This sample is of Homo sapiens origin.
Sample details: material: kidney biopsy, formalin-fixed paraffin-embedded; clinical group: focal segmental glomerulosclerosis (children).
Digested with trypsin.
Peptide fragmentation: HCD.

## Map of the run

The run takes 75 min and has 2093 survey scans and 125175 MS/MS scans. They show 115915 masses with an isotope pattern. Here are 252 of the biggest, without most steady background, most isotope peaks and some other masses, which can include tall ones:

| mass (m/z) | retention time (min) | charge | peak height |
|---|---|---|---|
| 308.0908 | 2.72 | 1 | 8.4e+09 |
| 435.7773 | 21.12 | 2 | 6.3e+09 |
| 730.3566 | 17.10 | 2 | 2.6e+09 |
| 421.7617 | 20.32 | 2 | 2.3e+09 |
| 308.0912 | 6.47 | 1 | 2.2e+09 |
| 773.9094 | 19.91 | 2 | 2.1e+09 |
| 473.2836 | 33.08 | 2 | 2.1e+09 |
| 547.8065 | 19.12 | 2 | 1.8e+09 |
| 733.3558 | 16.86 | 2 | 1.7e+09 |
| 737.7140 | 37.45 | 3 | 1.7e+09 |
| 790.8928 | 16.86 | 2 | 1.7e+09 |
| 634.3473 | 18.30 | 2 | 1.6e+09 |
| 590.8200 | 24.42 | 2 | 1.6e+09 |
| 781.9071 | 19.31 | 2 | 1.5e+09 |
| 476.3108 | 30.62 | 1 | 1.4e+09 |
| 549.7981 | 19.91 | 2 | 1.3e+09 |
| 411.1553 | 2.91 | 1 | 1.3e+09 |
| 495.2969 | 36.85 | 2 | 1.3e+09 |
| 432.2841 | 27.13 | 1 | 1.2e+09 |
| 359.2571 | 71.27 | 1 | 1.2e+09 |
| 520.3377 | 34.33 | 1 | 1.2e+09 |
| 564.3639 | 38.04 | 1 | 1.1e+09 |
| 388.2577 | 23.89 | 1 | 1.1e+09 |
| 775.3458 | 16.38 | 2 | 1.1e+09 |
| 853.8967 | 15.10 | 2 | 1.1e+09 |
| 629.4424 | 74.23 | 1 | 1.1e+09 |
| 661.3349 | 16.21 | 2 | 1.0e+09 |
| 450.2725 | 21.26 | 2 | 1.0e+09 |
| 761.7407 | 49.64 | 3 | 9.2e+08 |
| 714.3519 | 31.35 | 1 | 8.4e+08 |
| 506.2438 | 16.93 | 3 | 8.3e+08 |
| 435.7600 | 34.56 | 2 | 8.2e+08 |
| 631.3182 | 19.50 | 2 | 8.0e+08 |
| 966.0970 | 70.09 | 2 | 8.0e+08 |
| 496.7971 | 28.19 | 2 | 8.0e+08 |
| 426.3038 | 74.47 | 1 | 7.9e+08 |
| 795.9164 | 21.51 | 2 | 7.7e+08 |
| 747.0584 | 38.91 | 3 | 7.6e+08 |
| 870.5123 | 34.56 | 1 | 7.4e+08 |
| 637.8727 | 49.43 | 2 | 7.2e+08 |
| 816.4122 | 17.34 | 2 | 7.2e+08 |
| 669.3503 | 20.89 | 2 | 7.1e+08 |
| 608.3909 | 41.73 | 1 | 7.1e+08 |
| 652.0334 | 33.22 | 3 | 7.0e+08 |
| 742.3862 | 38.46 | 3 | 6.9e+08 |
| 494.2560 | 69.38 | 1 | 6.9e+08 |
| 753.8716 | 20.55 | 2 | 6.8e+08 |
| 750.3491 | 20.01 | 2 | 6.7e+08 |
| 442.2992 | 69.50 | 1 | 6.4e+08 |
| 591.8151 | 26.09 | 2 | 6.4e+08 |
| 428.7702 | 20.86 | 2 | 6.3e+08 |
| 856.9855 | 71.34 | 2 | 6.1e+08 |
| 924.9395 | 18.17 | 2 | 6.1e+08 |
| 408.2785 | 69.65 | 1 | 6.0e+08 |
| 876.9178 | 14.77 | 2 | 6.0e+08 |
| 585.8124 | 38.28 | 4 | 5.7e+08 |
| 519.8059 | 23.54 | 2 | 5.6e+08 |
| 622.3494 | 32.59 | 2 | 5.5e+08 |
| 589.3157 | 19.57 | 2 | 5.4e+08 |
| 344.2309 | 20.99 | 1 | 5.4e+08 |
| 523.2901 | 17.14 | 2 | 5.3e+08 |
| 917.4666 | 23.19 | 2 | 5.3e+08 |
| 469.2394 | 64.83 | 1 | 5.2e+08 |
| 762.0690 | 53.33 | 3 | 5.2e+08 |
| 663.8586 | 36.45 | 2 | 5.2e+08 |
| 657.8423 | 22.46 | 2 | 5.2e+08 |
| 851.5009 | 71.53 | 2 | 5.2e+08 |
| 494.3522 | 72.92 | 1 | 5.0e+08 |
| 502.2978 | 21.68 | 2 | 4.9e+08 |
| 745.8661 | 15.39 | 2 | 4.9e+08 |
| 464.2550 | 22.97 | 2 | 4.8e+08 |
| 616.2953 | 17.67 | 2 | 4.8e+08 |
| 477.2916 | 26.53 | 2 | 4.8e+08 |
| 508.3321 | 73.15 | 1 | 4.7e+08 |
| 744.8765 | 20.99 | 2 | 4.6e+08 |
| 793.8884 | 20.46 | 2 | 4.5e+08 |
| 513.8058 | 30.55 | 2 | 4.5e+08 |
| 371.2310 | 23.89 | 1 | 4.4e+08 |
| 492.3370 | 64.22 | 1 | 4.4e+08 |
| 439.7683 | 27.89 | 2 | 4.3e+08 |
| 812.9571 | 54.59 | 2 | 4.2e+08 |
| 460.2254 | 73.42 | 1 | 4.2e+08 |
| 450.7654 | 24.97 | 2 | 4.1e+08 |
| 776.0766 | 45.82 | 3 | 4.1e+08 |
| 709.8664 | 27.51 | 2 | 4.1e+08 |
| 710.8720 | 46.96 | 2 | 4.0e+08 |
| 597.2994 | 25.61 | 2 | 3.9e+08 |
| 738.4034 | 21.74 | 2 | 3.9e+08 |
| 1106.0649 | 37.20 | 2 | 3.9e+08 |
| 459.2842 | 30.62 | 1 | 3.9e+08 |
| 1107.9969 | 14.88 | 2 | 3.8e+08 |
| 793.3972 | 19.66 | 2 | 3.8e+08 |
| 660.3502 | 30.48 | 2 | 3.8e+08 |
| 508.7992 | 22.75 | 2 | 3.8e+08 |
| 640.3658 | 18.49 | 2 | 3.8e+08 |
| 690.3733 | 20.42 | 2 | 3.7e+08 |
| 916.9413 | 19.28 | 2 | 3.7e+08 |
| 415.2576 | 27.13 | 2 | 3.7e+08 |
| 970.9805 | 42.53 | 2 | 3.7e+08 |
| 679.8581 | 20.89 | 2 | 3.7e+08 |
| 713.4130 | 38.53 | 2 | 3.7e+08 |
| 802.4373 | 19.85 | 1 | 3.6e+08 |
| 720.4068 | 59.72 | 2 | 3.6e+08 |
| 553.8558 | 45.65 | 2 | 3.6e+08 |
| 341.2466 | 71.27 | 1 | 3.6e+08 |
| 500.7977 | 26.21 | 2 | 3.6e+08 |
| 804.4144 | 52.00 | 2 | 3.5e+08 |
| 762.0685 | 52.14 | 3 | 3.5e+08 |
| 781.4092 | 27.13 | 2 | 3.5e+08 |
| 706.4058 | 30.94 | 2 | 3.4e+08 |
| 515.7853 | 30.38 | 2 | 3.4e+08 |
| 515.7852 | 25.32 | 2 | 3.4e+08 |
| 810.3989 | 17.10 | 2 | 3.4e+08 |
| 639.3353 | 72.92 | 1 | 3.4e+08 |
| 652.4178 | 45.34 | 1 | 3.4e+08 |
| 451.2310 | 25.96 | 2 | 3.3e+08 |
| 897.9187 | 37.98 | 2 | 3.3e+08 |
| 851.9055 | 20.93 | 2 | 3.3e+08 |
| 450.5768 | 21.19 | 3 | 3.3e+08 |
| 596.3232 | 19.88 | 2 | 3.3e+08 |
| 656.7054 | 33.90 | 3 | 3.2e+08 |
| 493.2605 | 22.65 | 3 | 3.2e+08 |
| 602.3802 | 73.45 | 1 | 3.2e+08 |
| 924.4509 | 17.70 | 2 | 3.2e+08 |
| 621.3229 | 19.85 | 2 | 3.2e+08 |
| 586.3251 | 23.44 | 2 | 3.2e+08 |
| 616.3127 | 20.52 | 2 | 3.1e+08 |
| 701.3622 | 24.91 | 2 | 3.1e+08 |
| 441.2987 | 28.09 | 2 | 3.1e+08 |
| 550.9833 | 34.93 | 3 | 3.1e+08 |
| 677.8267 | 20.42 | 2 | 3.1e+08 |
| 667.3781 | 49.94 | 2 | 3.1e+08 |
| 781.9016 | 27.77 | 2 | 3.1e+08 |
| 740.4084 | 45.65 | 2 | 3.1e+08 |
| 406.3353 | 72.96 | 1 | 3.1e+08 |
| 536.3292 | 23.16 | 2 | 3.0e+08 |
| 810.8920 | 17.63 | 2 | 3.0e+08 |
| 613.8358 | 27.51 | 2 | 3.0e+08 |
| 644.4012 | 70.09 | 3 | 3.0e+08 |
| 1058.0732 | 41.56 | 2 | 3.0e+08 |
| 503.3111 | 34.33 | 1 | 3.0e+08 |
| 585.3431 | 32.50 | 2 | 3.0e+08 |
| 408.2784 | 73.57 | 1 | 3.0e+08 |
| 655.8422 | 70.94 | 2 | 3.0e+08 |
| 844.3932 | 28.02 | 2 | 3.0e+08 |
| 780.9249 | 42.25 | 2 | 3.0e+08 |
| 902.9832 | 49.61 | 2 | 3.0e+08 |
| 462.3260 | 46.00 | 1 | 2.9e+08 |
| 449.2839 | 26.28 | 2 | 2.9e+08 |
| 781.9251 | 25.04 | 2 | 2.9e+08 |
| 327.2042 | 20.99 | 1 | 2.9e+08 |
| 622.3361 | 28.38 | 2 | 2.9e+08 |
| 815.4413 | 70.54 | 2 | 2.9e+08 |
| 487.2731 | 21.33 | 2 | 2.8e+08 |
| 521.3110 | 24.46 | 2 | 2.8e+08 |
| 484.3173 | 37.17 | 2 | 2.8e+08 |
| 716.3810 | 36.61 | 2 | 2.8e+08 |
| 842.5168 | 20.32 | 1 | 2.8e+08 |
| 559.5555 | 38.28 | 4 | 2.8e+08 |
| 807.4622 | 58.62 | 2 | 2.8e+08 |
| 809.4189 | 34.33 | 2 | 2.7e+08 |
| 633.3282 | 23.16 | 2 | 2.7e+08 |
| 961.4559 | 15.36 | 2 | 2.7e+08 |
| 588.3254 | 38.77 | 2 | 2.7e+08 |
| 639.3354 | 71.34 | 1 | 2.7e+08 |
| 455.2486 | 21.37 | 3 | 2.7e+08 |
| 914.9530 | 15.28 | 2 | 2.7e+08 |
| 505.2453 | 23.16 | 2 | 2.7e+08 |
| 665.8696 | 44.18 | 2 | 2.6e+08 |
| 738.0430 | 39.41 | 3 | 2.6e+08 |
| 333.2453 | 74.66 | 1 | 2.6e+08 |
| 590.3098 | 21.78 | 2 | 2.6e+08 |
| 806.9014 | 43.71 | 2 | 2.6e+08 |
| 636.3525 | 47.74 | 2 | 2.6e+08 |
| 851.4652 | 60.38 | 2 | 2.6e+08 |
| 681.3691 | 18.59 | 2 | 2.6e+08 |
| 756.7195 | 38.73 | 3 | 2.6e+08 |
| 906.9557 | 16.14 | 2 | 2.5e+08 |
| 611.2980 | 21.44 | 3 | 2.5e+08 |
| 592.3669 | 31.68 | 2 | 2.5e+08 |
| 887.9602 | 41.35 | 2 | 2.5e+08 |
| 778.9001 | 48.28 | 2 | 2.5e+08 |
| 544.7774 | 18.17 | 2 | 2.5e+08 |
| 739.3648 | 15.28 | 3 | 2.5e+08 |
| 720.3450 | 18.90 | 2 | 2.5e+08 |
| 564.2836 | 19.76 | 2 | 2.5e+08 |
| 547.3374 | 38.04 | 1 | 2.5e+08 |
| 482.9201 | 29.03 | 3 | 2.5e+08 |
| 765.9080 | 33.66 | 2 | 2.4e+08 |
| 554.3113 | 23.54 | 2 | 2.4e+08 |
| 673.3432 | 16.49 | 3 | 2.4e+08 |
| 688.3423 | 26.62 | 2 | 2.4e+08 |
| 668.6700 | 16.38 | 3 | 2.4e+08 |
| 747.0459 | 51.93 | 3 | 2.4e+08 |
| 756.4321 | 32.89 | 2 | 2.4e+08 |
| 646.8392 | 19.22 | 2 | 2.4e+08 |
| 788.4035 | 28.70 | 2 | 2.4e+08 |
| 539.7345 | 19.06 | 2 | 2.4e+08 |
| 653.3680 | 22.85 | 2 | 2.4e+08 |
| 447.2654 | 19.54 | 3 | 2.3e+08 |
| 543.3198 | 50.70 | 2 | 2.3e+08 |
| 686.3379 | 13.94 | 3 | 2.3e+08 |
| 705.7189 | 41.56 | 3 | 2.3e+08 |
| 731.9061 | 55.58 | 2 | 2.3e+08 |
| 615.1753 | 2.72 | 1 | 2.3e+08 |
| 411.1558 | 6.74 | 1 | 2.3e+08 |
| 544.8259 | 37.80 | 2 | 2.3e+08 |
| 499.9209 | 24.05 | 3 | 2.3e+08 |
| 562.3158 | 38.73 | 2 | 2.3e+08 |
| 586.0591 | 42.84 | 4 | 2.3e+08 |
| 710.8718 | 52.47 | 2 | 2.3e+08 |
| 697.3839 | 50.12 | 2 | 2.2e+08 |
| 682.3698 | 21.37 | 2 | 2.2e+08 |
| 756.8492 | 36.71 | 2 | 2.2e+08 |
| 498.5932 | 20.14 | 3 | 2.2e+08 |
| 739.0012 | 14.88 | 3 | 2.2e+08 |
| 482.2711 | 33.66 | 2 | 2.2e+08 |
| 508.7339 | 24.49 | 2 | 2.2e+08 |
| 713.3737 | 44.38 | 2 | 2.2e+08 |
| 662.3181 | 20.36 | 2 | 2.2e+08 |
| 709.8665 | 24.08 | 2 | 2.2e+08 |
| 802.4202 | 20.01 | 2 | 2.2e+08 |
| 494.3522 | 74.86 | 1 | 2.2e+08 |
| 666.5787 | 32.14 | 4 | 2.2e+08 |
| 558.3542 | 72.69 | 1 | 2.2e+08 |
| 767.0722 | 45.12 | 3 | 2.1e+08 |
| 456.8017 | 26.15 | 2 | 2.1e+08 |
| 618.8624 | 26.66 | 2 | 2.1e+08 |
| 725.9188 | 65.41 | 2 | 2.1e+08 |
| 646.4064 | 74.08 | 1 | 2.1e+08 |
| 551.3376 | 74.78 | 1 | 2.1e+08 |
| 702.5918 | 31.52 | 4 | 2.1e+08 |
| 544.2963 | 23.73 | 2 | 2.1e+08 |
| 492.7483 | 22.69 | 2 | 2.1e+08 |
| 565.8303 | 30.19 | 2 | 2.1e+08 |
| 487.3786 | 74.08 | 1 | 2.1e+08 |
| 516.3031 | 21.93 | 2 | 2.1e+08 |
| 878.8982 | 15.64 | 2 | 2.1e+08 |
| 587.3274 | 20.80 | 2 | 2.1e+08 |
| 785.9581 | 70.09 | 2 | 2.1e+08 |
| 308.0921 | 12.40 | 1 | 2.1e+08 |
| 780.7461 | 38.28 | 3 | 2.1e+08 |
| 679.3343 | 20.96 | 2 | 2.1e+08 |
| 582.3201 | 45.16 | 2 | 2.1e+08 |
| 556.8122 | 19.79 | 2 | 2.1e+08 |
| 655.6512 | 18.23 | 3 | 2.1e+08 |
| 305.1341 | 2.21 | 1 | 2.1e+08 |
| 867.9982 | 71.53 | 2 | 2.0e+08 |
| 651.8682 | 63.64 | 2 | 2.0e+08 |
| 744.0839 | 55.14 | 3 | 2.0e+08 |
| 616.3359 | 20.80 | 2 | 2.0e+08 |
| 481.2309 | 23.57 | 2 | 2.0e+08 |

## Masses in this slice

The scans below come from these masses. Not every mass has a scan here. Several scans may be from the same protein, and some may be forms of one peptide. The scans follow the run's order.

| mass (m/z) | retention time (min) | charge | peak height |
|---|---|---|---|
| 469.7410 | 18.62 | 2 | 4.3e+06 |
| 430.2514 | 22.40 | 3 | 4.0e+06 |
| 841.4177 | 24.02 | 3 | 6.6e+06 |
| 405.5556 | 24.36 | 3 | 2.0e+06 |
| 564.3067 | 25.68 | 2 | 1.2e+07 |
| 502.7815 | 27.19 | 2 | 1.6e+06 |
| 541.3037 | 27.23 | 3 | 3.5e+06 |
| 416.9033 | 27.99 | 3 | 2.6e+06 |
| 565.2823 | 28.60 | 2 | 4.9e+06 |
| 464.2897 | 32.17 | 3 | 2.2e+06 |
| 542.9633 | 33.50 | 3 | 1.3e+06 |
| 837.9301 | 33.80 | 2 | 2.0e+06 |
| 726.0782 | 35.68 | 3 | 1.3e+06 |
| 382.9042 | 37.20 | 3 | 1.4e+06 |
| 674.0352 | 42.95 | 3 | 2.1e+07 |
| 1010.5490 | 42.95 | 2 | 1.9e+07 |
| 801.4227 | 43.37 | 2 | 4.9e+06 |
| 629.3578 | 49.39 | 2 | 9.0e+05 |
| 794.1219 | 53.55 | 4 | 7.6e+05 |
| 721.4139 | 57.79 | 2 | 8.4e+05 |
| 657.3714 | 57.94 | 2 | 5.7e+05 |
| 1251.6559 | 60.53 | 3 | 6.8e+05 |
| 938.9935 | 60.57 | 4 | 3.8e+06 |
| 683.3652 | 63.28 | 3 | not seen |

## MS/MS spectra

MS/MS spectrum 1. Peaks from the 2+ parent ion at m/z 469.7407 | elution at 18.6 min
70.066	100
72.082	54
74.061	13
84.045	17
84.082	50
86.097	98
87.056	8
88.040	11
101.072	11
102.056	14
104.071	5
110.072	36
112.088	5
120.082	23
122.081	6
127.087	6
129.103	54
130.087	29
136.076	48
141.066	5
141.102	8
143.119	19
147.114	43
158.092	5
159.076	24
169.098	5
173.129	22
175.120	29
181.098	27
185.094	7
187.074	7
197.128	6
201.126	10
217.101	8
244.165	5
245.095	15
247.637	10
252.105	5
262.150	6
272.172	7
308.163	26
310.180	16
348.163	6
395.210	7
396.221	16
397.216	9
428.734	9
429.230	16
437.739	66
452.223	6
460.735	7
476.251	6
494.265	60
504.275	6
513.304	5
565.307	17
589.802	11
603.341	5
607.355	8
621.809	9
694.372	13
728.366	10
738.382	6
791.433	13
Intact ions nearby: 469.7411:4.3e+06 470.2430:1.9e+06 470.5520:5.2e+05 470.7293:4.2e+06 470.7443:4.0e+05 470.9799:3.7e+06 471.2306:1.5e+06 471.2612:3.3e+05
Best candidate: M[Oxidation]PSLPSYK, very strong
Protein: Transketolase (TKT, P29401)
Peak identities: 70.07 -> imm. P, 84.08 -> imm. K-NH3, 86.10 -> imm. L/I, 129.10 -> y1-H2O+, 130.09 -> y1-NH3+, 136.08 -> imm. Y, 147.11 -> y1+, 173.13 -> int. SL-CO, 181.10 -> b2-CH4SO+, 185.09 -> int. PS, 201.13 -> int. SL, 217.10 -> a2+, 245.10 -> b2+, 247.64 -> y4++, 310.18 -> y2+, 396.22 -> y7++, 397.22 -> y3+, 437.74 -> p-CH4SO++, 460.74 -> p-H2O++, 476.25 -> y4-H2O+, 494.27 -> y4+, 607.36 -> y5+, 694.37 -> y6+, 728.37 -> b7-CH4SO+, 791.43 -> y7+

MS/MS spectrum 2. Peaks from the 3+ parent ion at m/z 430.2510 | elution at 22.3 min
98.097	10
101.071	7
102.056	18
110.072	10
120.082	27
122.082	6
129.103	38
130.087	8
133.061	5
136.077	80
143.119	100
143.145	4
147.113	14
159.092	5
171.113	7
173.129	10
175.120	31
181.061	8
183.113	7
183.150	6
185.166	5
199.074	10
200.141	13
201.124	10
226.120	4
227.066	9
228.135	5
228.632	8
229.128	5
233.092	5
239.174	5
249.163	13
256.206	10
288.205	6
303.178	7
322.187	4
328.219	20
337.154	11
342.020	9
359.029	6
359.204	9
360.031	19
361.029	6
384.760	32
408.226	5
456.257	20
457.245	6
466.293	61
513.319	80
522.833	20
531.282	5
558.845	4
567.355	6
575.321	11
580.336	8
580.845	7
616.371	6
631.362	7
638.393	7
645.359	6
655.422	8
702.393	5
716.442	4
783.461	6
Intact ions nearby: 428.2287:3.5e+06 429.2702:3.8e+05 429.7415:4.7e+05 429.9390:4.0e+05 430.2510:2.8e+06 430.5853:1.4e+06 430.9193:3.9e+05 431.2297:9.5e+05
Best candidate: EDLYLK[Methyl]PIQR, strong
Protein: Elongation factor 2 (EEF2, P13639)
Peak identities: 101.07 -> imm. Q, 102.06 -> a1+, 136.08 -> imm. Y, 175.12 -> y1+, 227.07 -> b2-H2O+, 256.21 -> int. LK[Methyl], 303.18 -> y2+, 328.22 -> y5++, 384.76 -> y6++, 466.29 -> y7++, 513.32 -> y4+, 522.83 -> y8++, 638.39 -> y5-NH3+, 655.42 -> y5+

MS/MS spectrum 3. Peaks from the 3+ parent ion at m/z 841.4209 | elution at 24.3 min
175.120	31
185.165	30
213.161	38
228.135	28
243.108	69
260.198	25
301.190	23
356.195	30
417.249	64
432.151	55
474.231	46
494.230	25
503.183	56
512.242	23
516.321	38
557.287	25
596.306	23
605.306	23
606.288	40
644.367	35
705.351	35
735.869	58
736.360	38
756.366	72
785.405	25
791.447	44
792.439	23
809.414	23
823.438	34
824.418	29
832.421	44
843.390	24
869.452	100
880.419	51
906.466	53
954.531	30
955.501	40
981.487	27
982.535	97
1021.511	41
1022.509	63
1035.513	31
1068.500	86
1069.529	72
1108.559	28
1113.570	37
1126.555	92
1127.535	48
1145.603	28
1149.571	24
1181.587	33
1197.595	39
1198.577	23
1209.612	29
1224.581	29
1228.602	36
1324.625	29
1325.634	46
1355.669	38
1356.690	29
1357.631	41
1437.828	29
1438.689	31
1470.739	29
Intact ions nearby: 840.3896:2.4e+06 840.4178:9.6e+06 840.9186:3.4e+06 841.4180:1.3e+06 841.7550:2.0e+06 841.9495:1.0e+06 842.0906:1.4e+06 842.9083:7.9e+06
Best candidate: no confident match

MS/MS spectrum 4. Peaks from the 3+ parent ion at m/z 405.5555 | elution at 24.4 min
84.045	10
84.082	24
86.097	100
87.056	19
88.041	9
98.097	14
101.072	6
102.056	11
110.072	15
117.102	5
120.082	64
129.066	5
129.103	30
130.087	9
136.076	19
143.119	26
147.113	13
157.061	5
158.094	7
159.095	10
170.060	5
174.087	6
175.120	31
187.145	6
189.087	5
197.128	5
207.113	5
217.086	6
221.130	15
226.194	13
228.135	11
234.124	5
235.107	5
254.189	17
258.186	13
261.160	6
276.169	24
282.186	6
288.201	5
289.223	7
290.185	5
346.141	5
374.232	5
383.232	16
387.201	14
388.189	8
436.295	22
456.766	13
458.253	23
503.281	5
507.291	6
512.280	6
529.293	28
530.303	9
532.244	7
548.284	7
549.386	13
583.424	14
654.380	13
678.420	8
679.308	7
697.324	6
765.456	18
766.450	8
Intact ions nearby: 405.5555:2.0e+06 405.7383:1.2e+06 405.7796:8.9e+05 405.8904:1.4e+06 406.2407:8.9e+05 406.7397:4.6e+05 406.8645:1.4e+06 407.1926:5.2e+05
Best candidate: NSTFSEIFK[Methyl]K, strong
Protein: Transketolase (TKT, P29401)
Peak identities: 84.05 -> imm. E-H2O, 84.08 -> imm. K-NH3, 86.10 -> imm. L/I, 87.06 -> a1+, 102.06 -> imm. E, 120.08 -> imm. F, 129.10 -> y1-H2O+, 130.09 -> y1-NH3+, 147.11 -> y1+, 174.09 -> a2+, 289.22 -> y2+, 383.23 -> y6++, 436.30 -> y3+, 456.77 -> y7++, 507.29 -> y8++, 678.42 -> y5+, 765.46 -> y6+

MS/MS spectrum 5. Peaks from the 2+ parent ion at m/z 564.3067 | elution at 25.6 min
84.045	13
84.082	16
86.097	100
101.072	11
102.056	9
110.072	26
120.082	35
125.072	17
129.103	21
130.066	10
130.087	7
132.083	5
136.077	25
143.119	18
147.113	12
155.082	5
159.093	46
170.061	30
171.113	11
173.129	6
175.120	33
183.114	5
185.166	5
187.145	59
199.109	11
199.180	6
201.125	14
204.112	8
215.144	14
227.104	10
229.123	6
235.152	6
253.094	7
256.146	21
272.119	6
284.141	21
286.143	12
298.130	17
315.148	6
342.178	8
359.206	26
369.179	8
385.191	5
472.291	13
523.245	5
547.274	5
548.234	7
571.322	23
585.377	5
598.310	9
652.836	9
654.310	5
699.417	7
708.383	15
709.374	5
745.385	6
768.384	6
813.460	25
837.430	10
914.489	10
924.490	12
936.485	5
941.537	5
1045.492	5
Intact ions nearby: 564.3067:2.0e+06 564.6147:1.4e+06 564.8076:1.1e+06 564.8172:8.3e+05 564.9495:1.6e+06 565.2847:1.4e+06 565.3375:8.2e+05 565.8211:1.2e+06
Best candidate: WQNNLLPSR, very strong
Protein: Small ribosomal subunit protein uS8 (RPS15A, P62244)
Peak identities: 84.05 -> imm. Q-NH3, 86.10 -> imm. L/I, 101.07 -> imm. Q, 159.09 -> imm. W, 175.12 -> y1+, 315.15 -> b2+, 342.18 -> y3-NH3+, 359.21 -> y3+, 472.29 -> y4+, 585.38 -> y5+, 699.42 -> y6+, 813.46 -> y7+, 924.49 -> y8-NH3+, 941.54 -> y8+

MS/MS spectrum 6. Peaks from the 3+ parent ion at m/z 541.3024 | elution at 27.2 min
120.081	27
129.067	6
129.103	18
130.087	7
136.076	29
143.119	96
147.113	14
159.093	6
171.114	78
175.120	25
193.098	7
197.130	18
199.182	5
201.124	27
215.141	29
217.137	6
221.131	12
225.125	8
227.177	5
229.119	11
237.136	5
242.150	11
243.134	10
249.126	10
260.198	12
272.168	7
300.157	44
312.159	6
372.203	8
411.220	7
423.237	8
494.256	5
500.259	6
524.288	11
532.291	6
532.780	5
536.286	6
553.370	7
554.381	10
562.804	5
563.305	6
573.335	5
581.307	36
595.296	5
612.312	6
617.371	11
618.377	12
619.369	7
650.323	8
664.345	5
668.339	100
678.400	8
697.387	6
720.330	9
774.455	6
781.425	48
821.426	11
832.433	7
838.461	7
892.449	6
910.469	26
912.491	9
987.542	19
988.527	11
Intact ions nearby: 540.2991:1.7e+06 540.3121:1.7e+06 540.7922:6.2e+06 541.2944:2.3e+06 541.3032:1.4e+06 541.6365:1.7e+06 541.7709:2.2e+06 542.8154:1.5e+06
Best candidate: VEGIVHPTTAEIDLK, strong
Protein: Core histone macro-H2A.2 (MACROH2A2, Q9P0M6)
Peak identities: 129.10 -> y1-H2O+, 130.09 -> y1-NH3+, 147.11 -> y1+, 201.12 -> a2+, 229.12 -> b2+, 260.20 -> y2+, 562.80 -> y10++, 563.31 -> y10++ M+1, 697.39 -> y13++, 987.54 -> y9+
Likely also present: GLEISGTFTR, charge 2, m/z 540.79; its peaks: 171.11 -> b2+, 175.12 -> y1+, 300.16 -> b3+, 423.24 -> y3+, 524.29 -> y4+, 581.31 -> y5+, 668.34 -> y6+, 781.43 -> y7+, 910.47 -> y8+

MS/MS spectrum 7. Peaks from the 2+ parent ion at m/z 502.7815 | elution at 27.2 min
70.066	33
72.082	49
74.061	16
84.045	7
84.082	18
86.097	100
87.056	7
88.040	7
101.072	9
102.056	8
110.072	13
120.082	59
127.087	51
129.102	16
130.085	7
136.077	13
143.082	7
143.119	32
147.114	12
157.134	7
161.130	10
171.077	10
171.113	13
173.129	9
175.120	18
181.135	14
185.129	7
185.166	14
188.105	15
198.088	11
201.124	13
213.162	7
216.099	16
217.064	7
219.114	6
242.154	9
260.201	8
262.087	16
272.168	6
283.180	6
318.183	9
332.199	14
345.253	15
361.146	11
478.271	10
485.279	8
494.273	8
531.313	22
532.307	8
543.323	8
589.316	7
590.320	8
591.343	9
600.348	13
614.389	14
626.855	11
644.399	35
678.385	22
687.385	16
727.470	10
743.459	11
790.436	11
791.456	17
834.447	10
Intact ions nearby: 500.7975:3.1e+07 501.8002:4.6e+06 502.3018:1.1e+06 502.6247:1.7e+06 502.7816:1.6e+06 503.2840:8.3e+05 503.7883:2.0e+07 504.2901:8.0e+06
Best candidate: not identified

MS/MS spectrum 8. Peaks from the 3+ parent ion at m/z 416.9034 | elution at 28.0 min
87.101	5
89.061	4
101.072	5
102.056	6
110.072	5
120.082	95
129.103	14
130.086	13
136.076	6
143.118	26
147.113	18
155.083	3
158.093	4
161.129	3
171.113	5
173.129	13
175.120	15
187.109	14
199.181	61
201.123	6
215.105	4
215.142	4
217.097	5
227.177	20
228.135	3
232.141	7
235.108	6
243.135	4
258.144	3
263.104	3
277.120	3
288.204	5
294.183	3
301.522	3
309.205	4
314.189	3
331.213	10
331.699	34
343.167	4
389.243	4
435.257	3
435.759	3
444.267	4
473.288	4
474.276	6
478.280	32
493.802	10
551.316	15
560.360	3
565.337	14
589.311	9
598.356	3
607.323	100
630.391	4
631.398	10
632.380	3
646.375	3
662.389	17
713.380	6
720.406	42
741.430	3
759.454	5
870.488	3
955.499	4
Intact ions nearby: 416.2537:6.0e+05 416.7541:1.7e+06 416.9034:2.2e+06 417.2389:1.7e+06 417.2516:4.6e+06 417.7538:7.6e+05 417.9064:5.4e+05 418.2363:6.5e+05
Best candidate: FDVQLK[Methyl]DLEK, weak; alternatively FDVQLKD[Methyl]LEK, very weak
Protein: Small ribosomal subunit protein uS8 (RPS15A, P62244), if the peptide is right
Peak identities (first sequence): 101.07 -> imm. Q, 102.06 -> imm. E, 120.08 -> imm. F, 129.10 -> y1-H2O+, 130.09 -> y1-NH3+, 147.11 -> y1+, 235.11 -> a2+, 258.14 -> y2-H2O+, 263.10 -> b2+, 389.24 -> y3+, 435.26 -> y7-H2O++, 435.76 -> y7-NH3++, 444.27 -> y7++, 493.80 -> y8++, 551.32 -> y9++, 646.38 -> y5+, 759.45 -> y6+, 870.49 -> y7-NH3+

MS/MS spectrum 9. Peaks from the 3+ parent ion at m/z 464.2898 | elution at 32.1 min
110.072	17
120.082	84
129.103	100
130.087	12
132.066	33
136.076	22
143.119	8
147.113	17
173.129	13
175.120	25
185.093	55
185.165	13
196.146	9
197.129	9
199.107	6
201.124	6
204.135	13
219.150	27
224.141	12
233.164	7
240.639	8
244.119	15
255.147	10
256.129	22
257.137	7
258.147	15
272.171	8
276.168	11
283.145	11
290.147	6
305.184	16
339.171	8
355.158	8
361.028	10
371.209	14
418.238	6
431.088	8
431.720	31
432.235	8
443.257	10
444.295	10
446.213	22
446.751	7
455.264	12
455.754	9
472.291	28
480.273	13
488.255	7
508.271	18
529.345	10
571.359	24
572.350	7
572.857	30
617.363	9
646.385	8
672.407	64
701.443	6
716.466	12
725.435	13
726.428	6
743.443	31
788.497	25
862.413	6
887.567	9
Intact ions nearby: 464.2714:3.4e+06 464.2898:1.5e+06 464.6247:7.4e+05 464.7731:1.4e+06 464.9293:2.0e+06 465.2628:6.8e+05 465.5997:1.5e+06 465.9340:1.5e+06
Best candidate: VFSGLVSTGLK[Dimethyl]VR, weak
Protein: Elongation factor 2 (EEF2, P13639), if the peptide is right
Peak identities: 120.08 -> imm. F, 175.12 -> y1+, 219.15 -> a2+, 258.15 -> int. SGL, 444.30 -> y8++, 529.35 -> y10++, 572.86 -> y11++, 646.39 -> y12++, 788.50 -> y7+, 887.57 -> y8+

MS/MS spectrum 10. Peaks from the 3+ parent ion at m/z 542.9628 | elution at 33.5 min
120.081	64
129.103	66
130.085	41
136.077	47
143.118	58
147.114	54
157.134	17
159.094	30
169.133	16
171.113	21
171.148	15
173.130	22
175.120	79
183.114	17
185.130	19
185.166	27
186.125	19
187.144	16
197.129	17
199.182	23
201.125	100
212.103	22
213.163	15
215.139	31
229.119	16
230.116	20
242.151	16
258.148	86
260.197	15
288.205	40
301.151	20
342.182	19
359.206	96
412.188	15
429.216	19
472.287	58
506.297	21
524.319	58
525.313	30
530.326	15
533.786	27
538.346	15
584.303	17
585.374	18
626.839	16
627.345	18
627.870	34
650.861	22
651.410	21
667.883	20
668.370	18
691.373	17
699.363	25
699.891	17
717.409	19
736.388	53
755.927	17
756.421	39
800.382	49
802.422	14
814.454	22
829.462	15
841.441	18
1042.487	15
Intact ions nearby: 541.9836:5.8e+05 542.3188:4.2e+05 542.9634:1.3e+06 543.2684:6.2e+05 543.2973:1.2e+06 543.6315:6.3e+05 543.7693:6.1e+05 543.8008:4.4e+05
Against scan 5, the neutral mass is about 499.27 Da heavier. Shared peaks include that scan's y1+, y3+, y4+ and y5+.
Best candidate: DLEK[Methyl]WQNNLLPSR, weak; alternatively DLE[Methyl]KWQNNLLPSR, very weak
Protein: Small ribosomal subunit protein uS8 (RPS15A, P62244), if the peptide is right
Peak identities (first sequence): 159.09 -> imm. W, 175.12 -> y1+, 201.13 -> a2+, 229.12 -> b2+, 342.18 -> y3-NH3+, 359.21 -> y3+, 472.29 -> y4+, 585.37 -> y5+, 626.84 -> y10-NH3++, 627.35 -> y10-NH3++ M+1, 691.37 -> y11-NH3++, 699.89 -> y11++, 756.42 -> y12++, 1042.49 -> b8+

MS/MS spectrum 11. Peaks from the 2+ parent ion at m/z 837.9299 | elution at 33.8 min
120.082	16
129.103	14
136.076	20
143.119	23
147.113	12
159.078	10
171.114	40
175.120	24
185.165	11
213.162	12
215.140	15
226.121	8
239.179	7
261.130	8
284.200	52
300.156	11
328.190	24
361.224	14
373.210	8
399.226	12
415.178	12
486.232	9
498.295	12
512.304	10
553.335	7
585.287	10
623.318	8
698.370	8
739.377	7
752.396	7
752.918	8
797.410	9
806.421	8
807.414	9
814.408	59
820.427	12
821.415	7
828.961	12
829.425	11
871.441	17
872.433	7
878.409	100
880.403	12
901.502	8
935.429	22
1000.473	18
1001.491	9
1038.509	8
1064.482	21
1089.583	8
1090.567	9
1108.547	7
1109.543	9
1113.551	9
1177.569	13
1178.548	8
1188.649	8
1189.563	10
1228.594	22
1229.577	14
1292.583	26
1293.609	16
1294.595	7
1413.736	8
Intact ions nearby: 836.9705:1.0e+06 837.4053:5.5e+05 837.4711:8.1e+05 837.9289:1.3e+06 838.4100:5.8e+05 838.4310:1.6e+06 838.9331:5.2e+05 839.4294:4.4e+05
Best candidate: AVLVDLE[Carbamidomethyl]P[Oxidation]GTMDSVR, weak; alternatively AVLVDLE[Carbamidomethyl]PGTM[Oxidation]DSVR, very weak
Protein: Tubulin beta-4B chain (TUBB4B, P68371) (or a close relative), if the peptide is right
Peak identities (first sequence): 143.12 -> a2+, 171.11 -> b2+, 175.12 -> y1+, 284.20 -> b3+, 328.19 -> int. LVD, 361.22 -> y3+, 498.30 -> b5+, 829.43 -> p-NH3++, 878.41 -> y8+, 1064.48 -> y9+, 1177.57 -> y10+, 1292.58 -> y11+

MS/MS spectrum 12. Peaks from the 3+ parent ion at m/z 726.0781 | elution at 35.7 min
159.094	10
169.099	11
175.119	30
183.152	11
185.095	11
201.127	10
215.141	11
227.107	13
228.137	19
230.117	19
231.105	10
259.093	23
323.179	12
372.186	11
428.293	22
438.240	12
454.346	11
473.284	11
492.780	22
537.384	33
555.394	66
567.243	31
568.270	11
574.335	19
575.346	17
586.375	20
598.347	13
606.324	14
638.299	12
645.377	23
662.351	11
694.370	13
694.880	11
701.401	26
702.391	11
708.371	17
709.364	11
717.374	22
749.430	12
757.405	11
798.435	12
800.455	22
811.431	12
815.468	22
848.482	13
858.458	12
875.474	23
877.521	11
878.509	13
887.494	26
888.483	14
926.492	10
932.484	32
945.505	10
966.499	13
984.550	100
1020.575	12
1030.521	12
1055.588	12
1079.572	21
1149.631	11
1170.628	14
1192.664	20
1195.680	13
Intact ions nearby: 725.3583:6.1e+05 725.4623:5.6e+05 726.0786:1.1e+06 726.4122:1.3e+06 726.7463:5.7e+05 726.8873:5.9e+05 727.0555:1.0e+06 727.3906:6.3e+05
Best candidate: K[Dimethyl]ILATPPQEDAPSVDIANIR, moderate
Protein: Transketolase (TKT, P29401), if the peptide is right
Peak identities: 175.12 -> y1+, 183.15 -> b3-H2O++, 454.35 -> b4+, 473.28 -> y4+, 492.78 -> y9++, 537.38 -> b5-H2O+, 555.39 -> b5+, 567.24 -> int. PPQED, 586.38 -> y5+, 701.40 -> y6+, 800.46 -> y7+, 811.43 -> y15++, 887.49 -> y8+, 945.51 -> y18-NH3++, 984.55 -> y9+, 1055.59 -> y10+, 1170.63 -> y11+, 1192.66 -> b11+

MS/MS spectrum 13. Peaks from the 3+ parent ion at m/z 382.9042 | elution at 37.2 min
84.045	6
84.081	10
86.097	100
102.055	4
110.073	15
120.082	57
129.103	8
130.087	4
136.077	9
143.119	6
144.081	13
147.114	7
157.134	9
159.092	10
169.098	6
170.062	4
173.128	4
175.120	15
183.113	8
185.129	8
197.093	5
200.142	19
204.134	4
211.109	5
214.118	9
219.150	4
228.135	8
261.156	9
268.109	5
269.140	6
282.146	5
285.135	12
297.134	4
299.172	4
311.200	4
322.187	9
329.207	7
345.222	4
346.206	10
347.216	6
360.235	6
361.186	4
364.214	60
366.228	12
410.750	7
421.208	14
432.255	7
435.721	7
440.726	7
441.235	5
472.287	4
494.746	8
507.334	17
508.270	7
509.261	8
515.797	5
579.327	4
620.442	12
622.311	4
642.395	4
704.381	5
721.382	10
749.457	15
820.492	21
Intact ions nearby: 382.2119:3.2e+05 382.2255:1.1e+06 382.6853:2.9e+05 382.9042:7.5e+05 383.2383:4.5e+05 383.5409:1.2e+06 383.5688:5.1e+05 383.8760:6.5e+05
Best candidate: VNLAELFK[Dimethyl]GK, strong
Protein: Peroxiredoxin-5, mitochondrial (PRDX5, P30044)
Peak identities: 84.05 -> imm. E-H2O, 84.08 -> imm. K-NH3, 86.10 -> imm. L/I, 102.06 -> imm. E, 120.08 -> imm. F, 129.10 -> y1-H2O+, 130.09 -> y1-NH3+, 147.11 -> y1+, 197.09 -> b2-NH3+, 204.13 -> y2+, 214.12 -> b2+, 299.17 -> int. NLA, 366.23 -> y6-H2O++, 410.75 -> y7++, 472.29 -> b8++, 507.33 -> y4+, 515.80 -> y9-NH3++, 749.46 -> y6+, 820.49 -> y7+

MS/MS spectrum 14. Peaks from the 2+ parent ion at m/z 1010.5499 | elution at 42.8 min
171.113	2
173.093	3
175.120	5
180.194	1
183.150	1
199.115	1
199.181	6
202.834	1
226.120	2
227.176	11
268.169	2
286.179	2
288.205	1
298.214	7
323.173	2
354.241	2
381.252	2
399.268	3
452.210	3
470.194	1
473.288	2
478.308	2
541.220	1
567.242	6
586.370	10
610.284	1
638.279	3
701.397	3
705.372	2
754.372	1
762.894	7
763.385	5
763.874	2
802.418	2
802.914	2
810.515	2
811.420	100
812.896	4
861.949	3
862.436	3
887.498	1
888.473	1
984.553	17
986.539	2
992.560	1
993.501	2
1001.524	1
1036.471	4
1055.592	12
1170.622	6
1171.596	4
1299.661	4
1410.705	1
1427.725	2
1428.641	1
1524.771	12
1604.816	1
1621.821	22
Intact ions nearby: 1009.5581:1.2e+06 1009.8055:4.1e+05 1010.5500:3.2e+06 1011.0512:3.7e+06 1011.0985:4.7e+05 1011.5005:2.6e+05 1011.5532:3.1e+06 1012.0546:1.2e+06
Best candidate: ILATPPQEDAPSVDIANIR, very strong
Protein: Transketolase (TKT, P29401)
Peak identities: 173.09 -> int. AT, 175.12 -> y1+, 199.18 -> a2+, 226.12 -> int. PQ, 227.18 -> b2+, 268.17 -> int. LAT-H2O, 286.18 -> int. LAT, 288.21 -> y2+, 298.21 -> b3+, 323.17 -> int. PPQ, 381.25 -> b4-H2O+, 399.27 -> b4+, 470.19 -> int. PQED, 473.29 -> y4+, 478.31 -> b5-H2O+, 567.24 -> int. PPQED, 586.37 -> y5+, 638.28 -> int. PPQEDA, 701.40 -> y6+, 754.37 -> y14-NH3++, 762.89 -> y14++, 802.42 -> y15-H2O++, 802.91 -> y15-NH3++, 811.42 -> y15++, 861.95 -> y16++, 887.50 -> y8+, 984.55 -> y9+, 1055.59 -> y10+, 1170.62 -> y11+, 1299.66 -> y12+, 1410.71 -> y13-NH3+, 1427.73 -> y13+, 1524.77 -> y14+, 1604.82 -> y15-NH3+, 1621.82 -> y15+

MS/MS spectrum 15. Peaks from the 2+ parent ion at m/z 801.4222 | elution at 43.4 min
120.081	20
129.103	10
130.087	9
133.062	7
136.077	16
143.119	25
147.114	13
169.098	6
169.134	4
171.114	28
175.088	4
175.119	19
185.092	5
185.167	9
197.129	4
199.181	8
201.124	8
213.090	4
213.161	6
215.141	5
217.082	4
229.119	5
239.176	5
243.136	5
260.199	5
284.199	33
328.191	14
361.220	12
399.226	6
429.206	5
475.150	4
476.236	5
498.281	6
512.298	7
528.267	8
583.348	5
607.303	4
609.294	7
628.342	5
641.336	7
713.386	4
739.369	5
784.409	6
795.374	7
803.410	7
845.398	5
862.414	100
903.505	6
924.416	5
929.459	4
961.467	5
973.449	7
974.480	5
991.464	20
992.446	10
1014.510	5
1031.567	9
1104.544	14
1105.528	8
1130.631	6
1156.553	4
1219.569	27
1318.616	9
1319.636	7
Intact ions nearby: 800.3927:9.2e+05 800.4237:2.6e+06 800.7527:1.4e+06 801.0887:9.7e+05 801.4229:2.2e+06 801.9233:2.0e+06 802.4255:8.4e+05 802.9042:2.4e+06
Best candidate: AVLVDLEPGTMDSVR, very strong
Protein: Tubulin beta-4B chain (TUBB4B, P68371) (or a close relative)
Peak identities: 143.12 -> a2+, 171.11 -> b2+, 175.12 -> y1+, 185.17 -> int. VL-CO, 201.12 -> int. DL-CO, 213.16 -> int. VL, 215.14 -> int. LE-CO, 229.12 -> int. DL, 243.14 -> int. LE, 284.20 -> b3+, 328.19 -> int. LVD, 361.22 -> y3+, 845.40 -> y8-NH3+, 862.41 -> y8+, 973.45 -> y9-H2O+, 991.46 -> y9+, 1104.54 -> y10+, 1219.57 -> y11+

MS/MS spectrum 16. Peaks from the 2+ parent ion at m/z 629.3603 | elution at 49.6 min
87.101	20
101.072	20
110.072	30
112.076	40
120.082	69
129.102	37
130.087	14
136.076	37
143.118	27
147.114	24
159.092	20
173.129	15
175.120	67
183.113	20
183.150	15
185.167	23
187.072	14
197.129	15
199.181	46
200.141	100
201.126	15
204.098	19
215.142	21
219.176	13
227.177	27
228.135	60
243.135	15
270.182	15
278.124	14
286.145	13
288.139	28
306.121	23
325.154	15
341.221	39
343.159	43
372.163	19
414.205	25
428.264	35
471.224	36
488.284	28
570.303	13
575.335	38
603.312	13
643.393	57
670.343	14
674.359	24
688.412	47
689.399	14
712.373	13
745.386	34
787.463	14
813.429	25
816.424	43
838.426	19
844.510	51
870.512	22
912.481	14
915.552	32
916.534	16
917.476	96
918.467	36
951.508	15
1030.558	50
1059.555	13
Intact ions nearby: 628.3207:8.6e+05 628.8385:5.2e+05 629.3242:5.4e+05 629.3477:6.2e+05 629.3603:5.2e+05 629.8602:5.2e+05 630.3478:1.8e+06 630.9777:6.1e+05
Best candidate: [Formyl]-SARAGVIFPVGR, strong
Protein: Core histone macro-H2A.2 (MACROH2A2, Q9P0M6)
Peak identities: 120.08 -> imm. F, 175.12 -> y1+, 187.07 -> b2+, 228.14 -> int. AGV, 270.18 -> int. GVI, 341.22 -> int. AGVI, 414.21 -> b4+, 428.26 -> y4+, 570.30 -> b6+, 575.34 -> y5+, 688.41 -> y6+, 813.43 -> b8-NH3+, 844.51 -> y8+, 915.55 -> y9+

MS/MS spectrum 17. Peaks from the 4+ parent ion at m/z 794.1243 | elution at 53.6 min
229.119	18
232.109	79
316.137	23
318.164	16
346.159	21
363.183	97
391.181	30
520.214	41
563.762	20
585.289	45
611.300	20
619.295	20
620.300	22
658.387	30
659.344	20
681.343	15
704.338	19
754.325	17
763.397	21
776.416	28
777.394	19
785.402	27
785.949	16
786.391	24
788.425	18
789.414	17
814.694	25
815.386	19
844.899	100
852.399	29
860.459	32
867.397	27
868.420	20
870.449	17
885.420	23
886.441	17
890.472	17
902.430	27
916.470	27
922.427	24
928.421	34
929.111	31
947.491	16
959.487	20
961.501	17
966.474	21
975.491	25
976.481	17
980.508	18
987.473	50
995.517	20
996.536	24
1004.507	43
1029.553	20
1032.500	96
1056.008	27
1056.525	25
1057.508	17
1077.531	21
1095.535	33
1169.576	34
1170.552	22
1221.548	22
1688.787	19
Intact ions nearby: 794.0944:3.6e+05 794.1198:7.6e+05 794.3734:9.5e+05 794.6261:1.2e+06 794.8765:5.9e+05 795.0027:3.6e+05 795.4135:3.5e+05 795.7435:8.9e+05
Best candidate: [Carbamidomethyl]-FWEVISDEHGIDPTGTYHGDSDLQLER, very weak
Protein: Tubulin beta-4B chain (TUBB4B, P68371) (or a close relative), if the peptide is right
Peak identities: 229.12 -> int. EV, 363.18 -> a2+, 391.18 -> b2+, 520.21 -> b3+, 585.29 -> y10++, 619.30 -> b4+, 658.39 -> y5+, 704.34 -> y19+++, 814.69 -> y22+++, 844.90 -> y15++, 852.40 -> y23+++, 860.46 -> y7+, 885.42 -> y24+++, 902.43 -> y16++, 928.42 -> y25+++, 975.49 -> y8+, 987.47 -> y18++, 1032.50 -> y9+, 1056.01 -> y19++, 1169.58 -> y10+, 1221.55 -> y22++, 1688.79 -> y15+

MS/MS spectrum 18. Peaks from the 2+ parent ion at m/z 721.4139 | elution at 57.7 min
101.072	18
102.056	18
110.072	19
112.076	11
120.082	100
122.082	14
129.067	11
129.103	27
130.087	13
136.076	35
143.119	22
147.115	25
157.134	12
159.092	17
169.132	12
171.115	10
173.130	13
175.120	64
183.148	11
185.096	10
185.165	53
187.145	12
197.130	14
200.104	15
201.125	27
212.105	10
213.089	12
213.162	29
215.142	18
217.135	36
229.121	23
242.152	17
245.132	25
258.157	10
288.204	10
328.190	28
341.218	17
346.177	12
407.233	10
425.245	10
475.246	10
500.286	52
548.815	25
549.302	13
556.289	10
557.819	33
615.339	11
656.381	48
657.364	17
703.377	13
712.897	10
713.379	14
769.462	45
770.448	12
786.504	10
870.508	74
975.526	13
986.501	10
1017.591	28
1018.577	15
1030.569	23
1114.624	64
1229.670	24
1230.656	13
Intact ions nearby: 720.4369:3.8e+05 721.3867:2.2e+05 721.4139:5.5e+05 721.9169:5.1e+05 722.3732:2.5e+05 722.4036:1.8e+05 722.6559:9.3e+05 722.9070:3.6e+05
Best candidate: VLDPFTIK[Formyl]PLDR, strong
Protein: Transketolase (TKT, P29401)
Peak identities: 120.08 -> imm. F, 175.12 -> y1+, 185.10 -> int. DP-CO, 185.17 -> a2+, 187.15 -> int. TI-CO, 197.13 -> int. TI-H2O, 201.13 -> int. LD-CO, 213.09 -> int. DP, 213.16 -> b2+, 215.14 -> int. TI, 217.14 -> int. PF-CO, 229.12 -> int. LD, 245.13 -> int. PF, 328.19 -> b3+, 346.18 -> int. PFT, 407.23 -> b4-H2O+, 425.25 -> b4+, 500.29 -> y4+, 548.82 -> y9-H2O++, 549.30 -> y9-NH3++, 557.82 -> y9++, 615.34 -> y10++, 656.38 -> y5+, 712.90 -> p-NH3++, 769.46 -> y6+, 870.51 -> y7+, 1017.59 -> y8+, 1114.62 -> y9+, 1229.67 -> y10+

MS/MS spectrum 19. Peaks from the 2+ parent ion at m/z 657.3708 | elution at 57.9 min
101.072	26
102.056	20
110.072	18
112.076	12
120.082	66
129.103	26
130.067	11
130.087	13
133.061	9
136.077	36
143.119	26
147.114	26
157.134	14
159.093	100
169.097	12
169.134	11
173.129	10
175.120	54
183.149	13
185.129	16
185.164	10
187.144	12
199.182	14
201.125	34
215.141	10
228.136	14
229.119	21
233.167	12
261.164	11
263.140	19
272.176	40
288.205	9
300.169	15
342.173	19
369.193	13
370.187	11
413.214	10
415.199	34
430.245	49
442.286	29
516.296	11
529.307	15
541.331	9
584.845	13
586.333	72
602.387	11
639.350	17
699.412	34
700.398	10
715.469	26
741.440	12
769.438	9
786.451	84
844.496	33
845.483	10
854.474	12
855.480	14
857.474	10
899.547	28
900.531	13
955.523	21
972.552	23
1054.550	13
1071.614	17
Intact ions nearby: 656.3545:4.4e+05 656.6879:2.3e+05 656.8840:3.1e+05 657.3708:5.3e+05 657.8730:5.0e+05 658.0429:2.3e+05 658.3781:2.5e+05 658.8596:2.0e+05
Best candidate: DIWLSLGVPASR, very strong
Protein: Alanine--tRNA ligase, mitochondrial (AARS2, Q5JTZ9)
Peak identities: 159.09 -> imm. W, 175.12 -> y1+, 201.13 -> a2+, 229.12 -> b2+, 413.21 -> y4-NH3+, 415.20 -> b3+, 430.25 -> y4+, 529.31 -> y5+, 586.33 -> y6+, 699.41 -> y7+, 786.45 -> y8+, 899.55 -> y9+

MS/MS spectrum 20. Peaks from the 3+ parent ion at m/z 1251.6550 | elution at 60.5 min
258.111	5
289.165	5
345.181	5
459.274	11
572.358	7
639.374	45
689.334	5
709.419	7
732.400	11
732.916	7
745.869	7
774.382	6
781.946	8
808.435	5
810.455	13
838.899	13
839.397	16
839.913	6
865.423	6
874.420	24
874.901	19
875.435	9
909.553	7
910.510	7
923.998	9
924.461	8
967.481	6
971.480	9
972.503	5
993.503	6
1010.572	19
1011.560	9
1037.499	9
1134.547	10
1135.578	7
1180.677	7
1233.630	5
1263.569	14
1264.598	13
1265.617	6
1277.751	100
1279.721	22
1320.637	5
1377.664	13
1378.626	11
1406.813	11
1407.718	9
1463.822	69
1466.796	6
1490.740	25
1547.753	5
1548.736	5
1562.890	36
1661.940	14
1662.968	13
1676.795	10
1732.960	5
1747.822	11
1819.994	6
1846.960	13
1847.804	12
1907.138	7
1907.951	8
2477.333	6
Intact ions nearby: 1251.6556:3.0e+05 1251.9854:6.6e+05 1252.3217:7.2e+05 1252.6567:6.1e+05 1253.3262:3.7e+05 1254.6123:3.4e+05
Best candidate: ILTVEDHYYEGGIGEAVSSAVVGEPGITVTHLAVNR, very strong
Protein: Transketolase (TKT, P29401)
Peak identities: 258.11 -> int. GEA, 289.17 -> y2+, 345.18 -> int. AVSS, 459.27 -> y4+, 572.36 -> y5+, 639.37 -> y12++, 689.33 -> b12++, 709.42 -> y6+, 732.40 -> y14++, 745.87 -> b13++, 774.38 -> b14++, 781.95 -> y15++, 808.44 -> b7+, 810.46 -> y7+, 838.90 -> b15++, 839.40 -> b15++ M+1, 865.42 -> b16-H2O++, 874.42 -> b16++, 910.51 -> y18++, 967.48 -> b18++, 971.48 -> b8+, 1010.57 -> y9+, 1037.50 -> b20-H2O++, 1134.55 -> b9+, 1180.68 -> y11+, 1263.57 -> b10+, 1277.75 -> y12+, 1320.64 -> b11+, 1377.66 -> b12+, 1406.81 -> y13+, 1463.82 -> y14+, 1490.74 -> b13+, 1547.75 -> b14+, 1562.89 -> y15+, 1661.94 -> y16+, 1676.80 -> b15+, 1732.96 -> y17+, 1747.82 -> b16+, 1819.99 -> y18+

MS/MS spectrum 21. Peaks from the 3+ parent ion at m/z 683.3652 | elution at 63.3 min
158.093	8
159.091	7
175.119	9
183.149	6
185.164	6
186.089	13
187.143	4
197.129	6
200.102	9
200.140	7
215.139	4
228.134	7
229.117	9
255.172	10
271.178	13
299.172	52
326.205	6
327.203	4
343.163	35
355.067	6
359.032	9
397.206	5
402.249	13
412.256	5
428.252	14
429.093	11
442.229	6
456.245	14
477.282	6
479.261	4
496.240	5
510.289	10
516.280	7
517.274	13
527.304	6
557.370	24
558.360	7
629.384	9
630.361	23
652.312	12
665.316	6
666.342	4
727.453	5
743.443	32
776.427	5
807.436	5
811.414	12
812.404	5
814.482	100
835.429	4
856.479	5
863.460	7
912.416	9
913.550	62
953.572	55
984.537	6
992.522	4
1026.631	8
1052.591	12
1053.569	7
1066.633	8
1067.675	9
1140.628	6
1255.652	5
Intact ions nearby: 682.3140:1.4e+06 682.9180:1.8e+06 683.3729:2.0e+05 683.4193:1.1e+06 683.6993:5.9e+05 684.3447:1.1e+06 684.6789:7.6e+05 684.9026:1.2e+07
Best candidate: [Formyl]-ILATPPQEDAPSVDIANIR, very weak
Protein: Transketolase (TKT, P29401), if the peptide is right
Peak identities: 158.09 -> y1-NH3+, 175.12 -> y1+, 255.17 -> b2+, 271.18 -> y2-NH3+, 326.21 -> b3+, 402.25 -> y3+, 811.41 -> y15++, 984.54 -> y9+

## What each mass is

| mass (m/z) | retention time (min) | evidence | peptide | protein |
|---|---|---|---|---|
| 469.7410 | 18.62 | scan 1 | M[Oxidation]PSLPSYK | TKT |
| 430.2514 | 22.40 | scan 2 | EDLYLK[Methyl]PIQR | EEF2 |
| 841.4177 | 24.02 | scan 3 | unknown | - |
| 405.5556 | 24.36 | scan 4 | NSTFSEIFK[Methyl]K | TKT |
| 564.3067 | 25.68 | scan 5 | WQNNLLPSR | RPS15A |
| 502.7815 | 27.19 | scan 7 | unknown | - |
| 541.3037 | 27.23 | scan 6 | VEGIVHPTTAEIDLK | MACROH2A2 |
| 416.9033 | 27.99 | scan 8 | FDVQLK[Methyl]DLEK (uncertain) | RPS15A, if the peptide is right |
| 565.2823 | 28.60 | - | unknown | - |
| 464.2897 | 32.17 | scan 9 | VFSGLVSTGLK[Dimethyl]VR (uncertain) | EEF2, if the peptide is right |
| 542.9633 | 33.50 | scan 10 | DLEK[Methyl]WQNNLLPSR (uncertain) | RPS15A, if the peptide is right |
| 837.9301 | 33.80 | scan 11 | AVLVDLE[Carbamidomethyl]P[Oxidation]GTMDSVR (uncertain) | TUBB4B (or a close relative), if the peptide is right |
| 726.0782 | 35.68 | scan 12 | K[Dimethyl]ILATPPQEDAPSVDIANIR (uncertain) | TKT, if the peptide is right |
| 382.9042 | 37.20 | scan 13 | VNLAELFK[Dimethyl]GK | PRDX5 |
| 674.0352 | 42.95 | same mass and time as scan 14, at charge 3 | ILATPPQEDAPSVDIANIR | TKT |
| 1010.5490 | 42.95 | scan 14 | ILATPPQEDAPSVDIANIR | TKT |
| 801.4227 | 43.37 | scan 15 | AVLVDLEPGTMDSVR | TUBB4B (or a close relative) |
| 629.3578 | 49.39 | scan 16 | [Formyl]-SARAGVIFPVGR | MACROH2A2 |
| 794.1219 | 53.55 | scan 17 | [Carbamidomethyl]-FWEVISDEHGIDPTGTYHGDSDLQLER (only a guess) | TUBB4B (or a close relative), if the peptide is right |
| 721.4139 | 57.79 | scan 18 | VLDPFTIK[Formyl]PLDR | TKT |
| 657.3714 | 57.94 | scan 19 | DIWLSLGVPASR | AARS2 |
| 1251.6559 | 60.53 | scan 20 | ILTVEDHYYEGGIGEAVSSAVVGEPGITVTHLAVNR | TKT |
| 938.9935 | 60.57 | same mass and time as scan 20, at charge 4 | ILTVEDHYYEGGIGEAVSSAVVGEPGITVTHLAVNR | TKT |
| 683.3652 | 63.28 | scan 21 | [Formyl]-ILATPPQEDAPSVDIANIR (only a guess) | TKT, if the peptide is right |

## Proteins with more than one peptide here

- Scans 1, 4, 14, 18 and 20: 5 peptides of Transketolase (TKT, P29401). These scans cover residues 284-310, 344-353, 531-542 and 556-591 of its 623 residues. Scans 12 and 21 may belong here too.
- Scans 6 and 16: 2 peptides of Core histone macro-H2A.2 (MACROH2A2, Q9P0M6). These scans cover residues 16-27 and 212-226 of its 372 residues.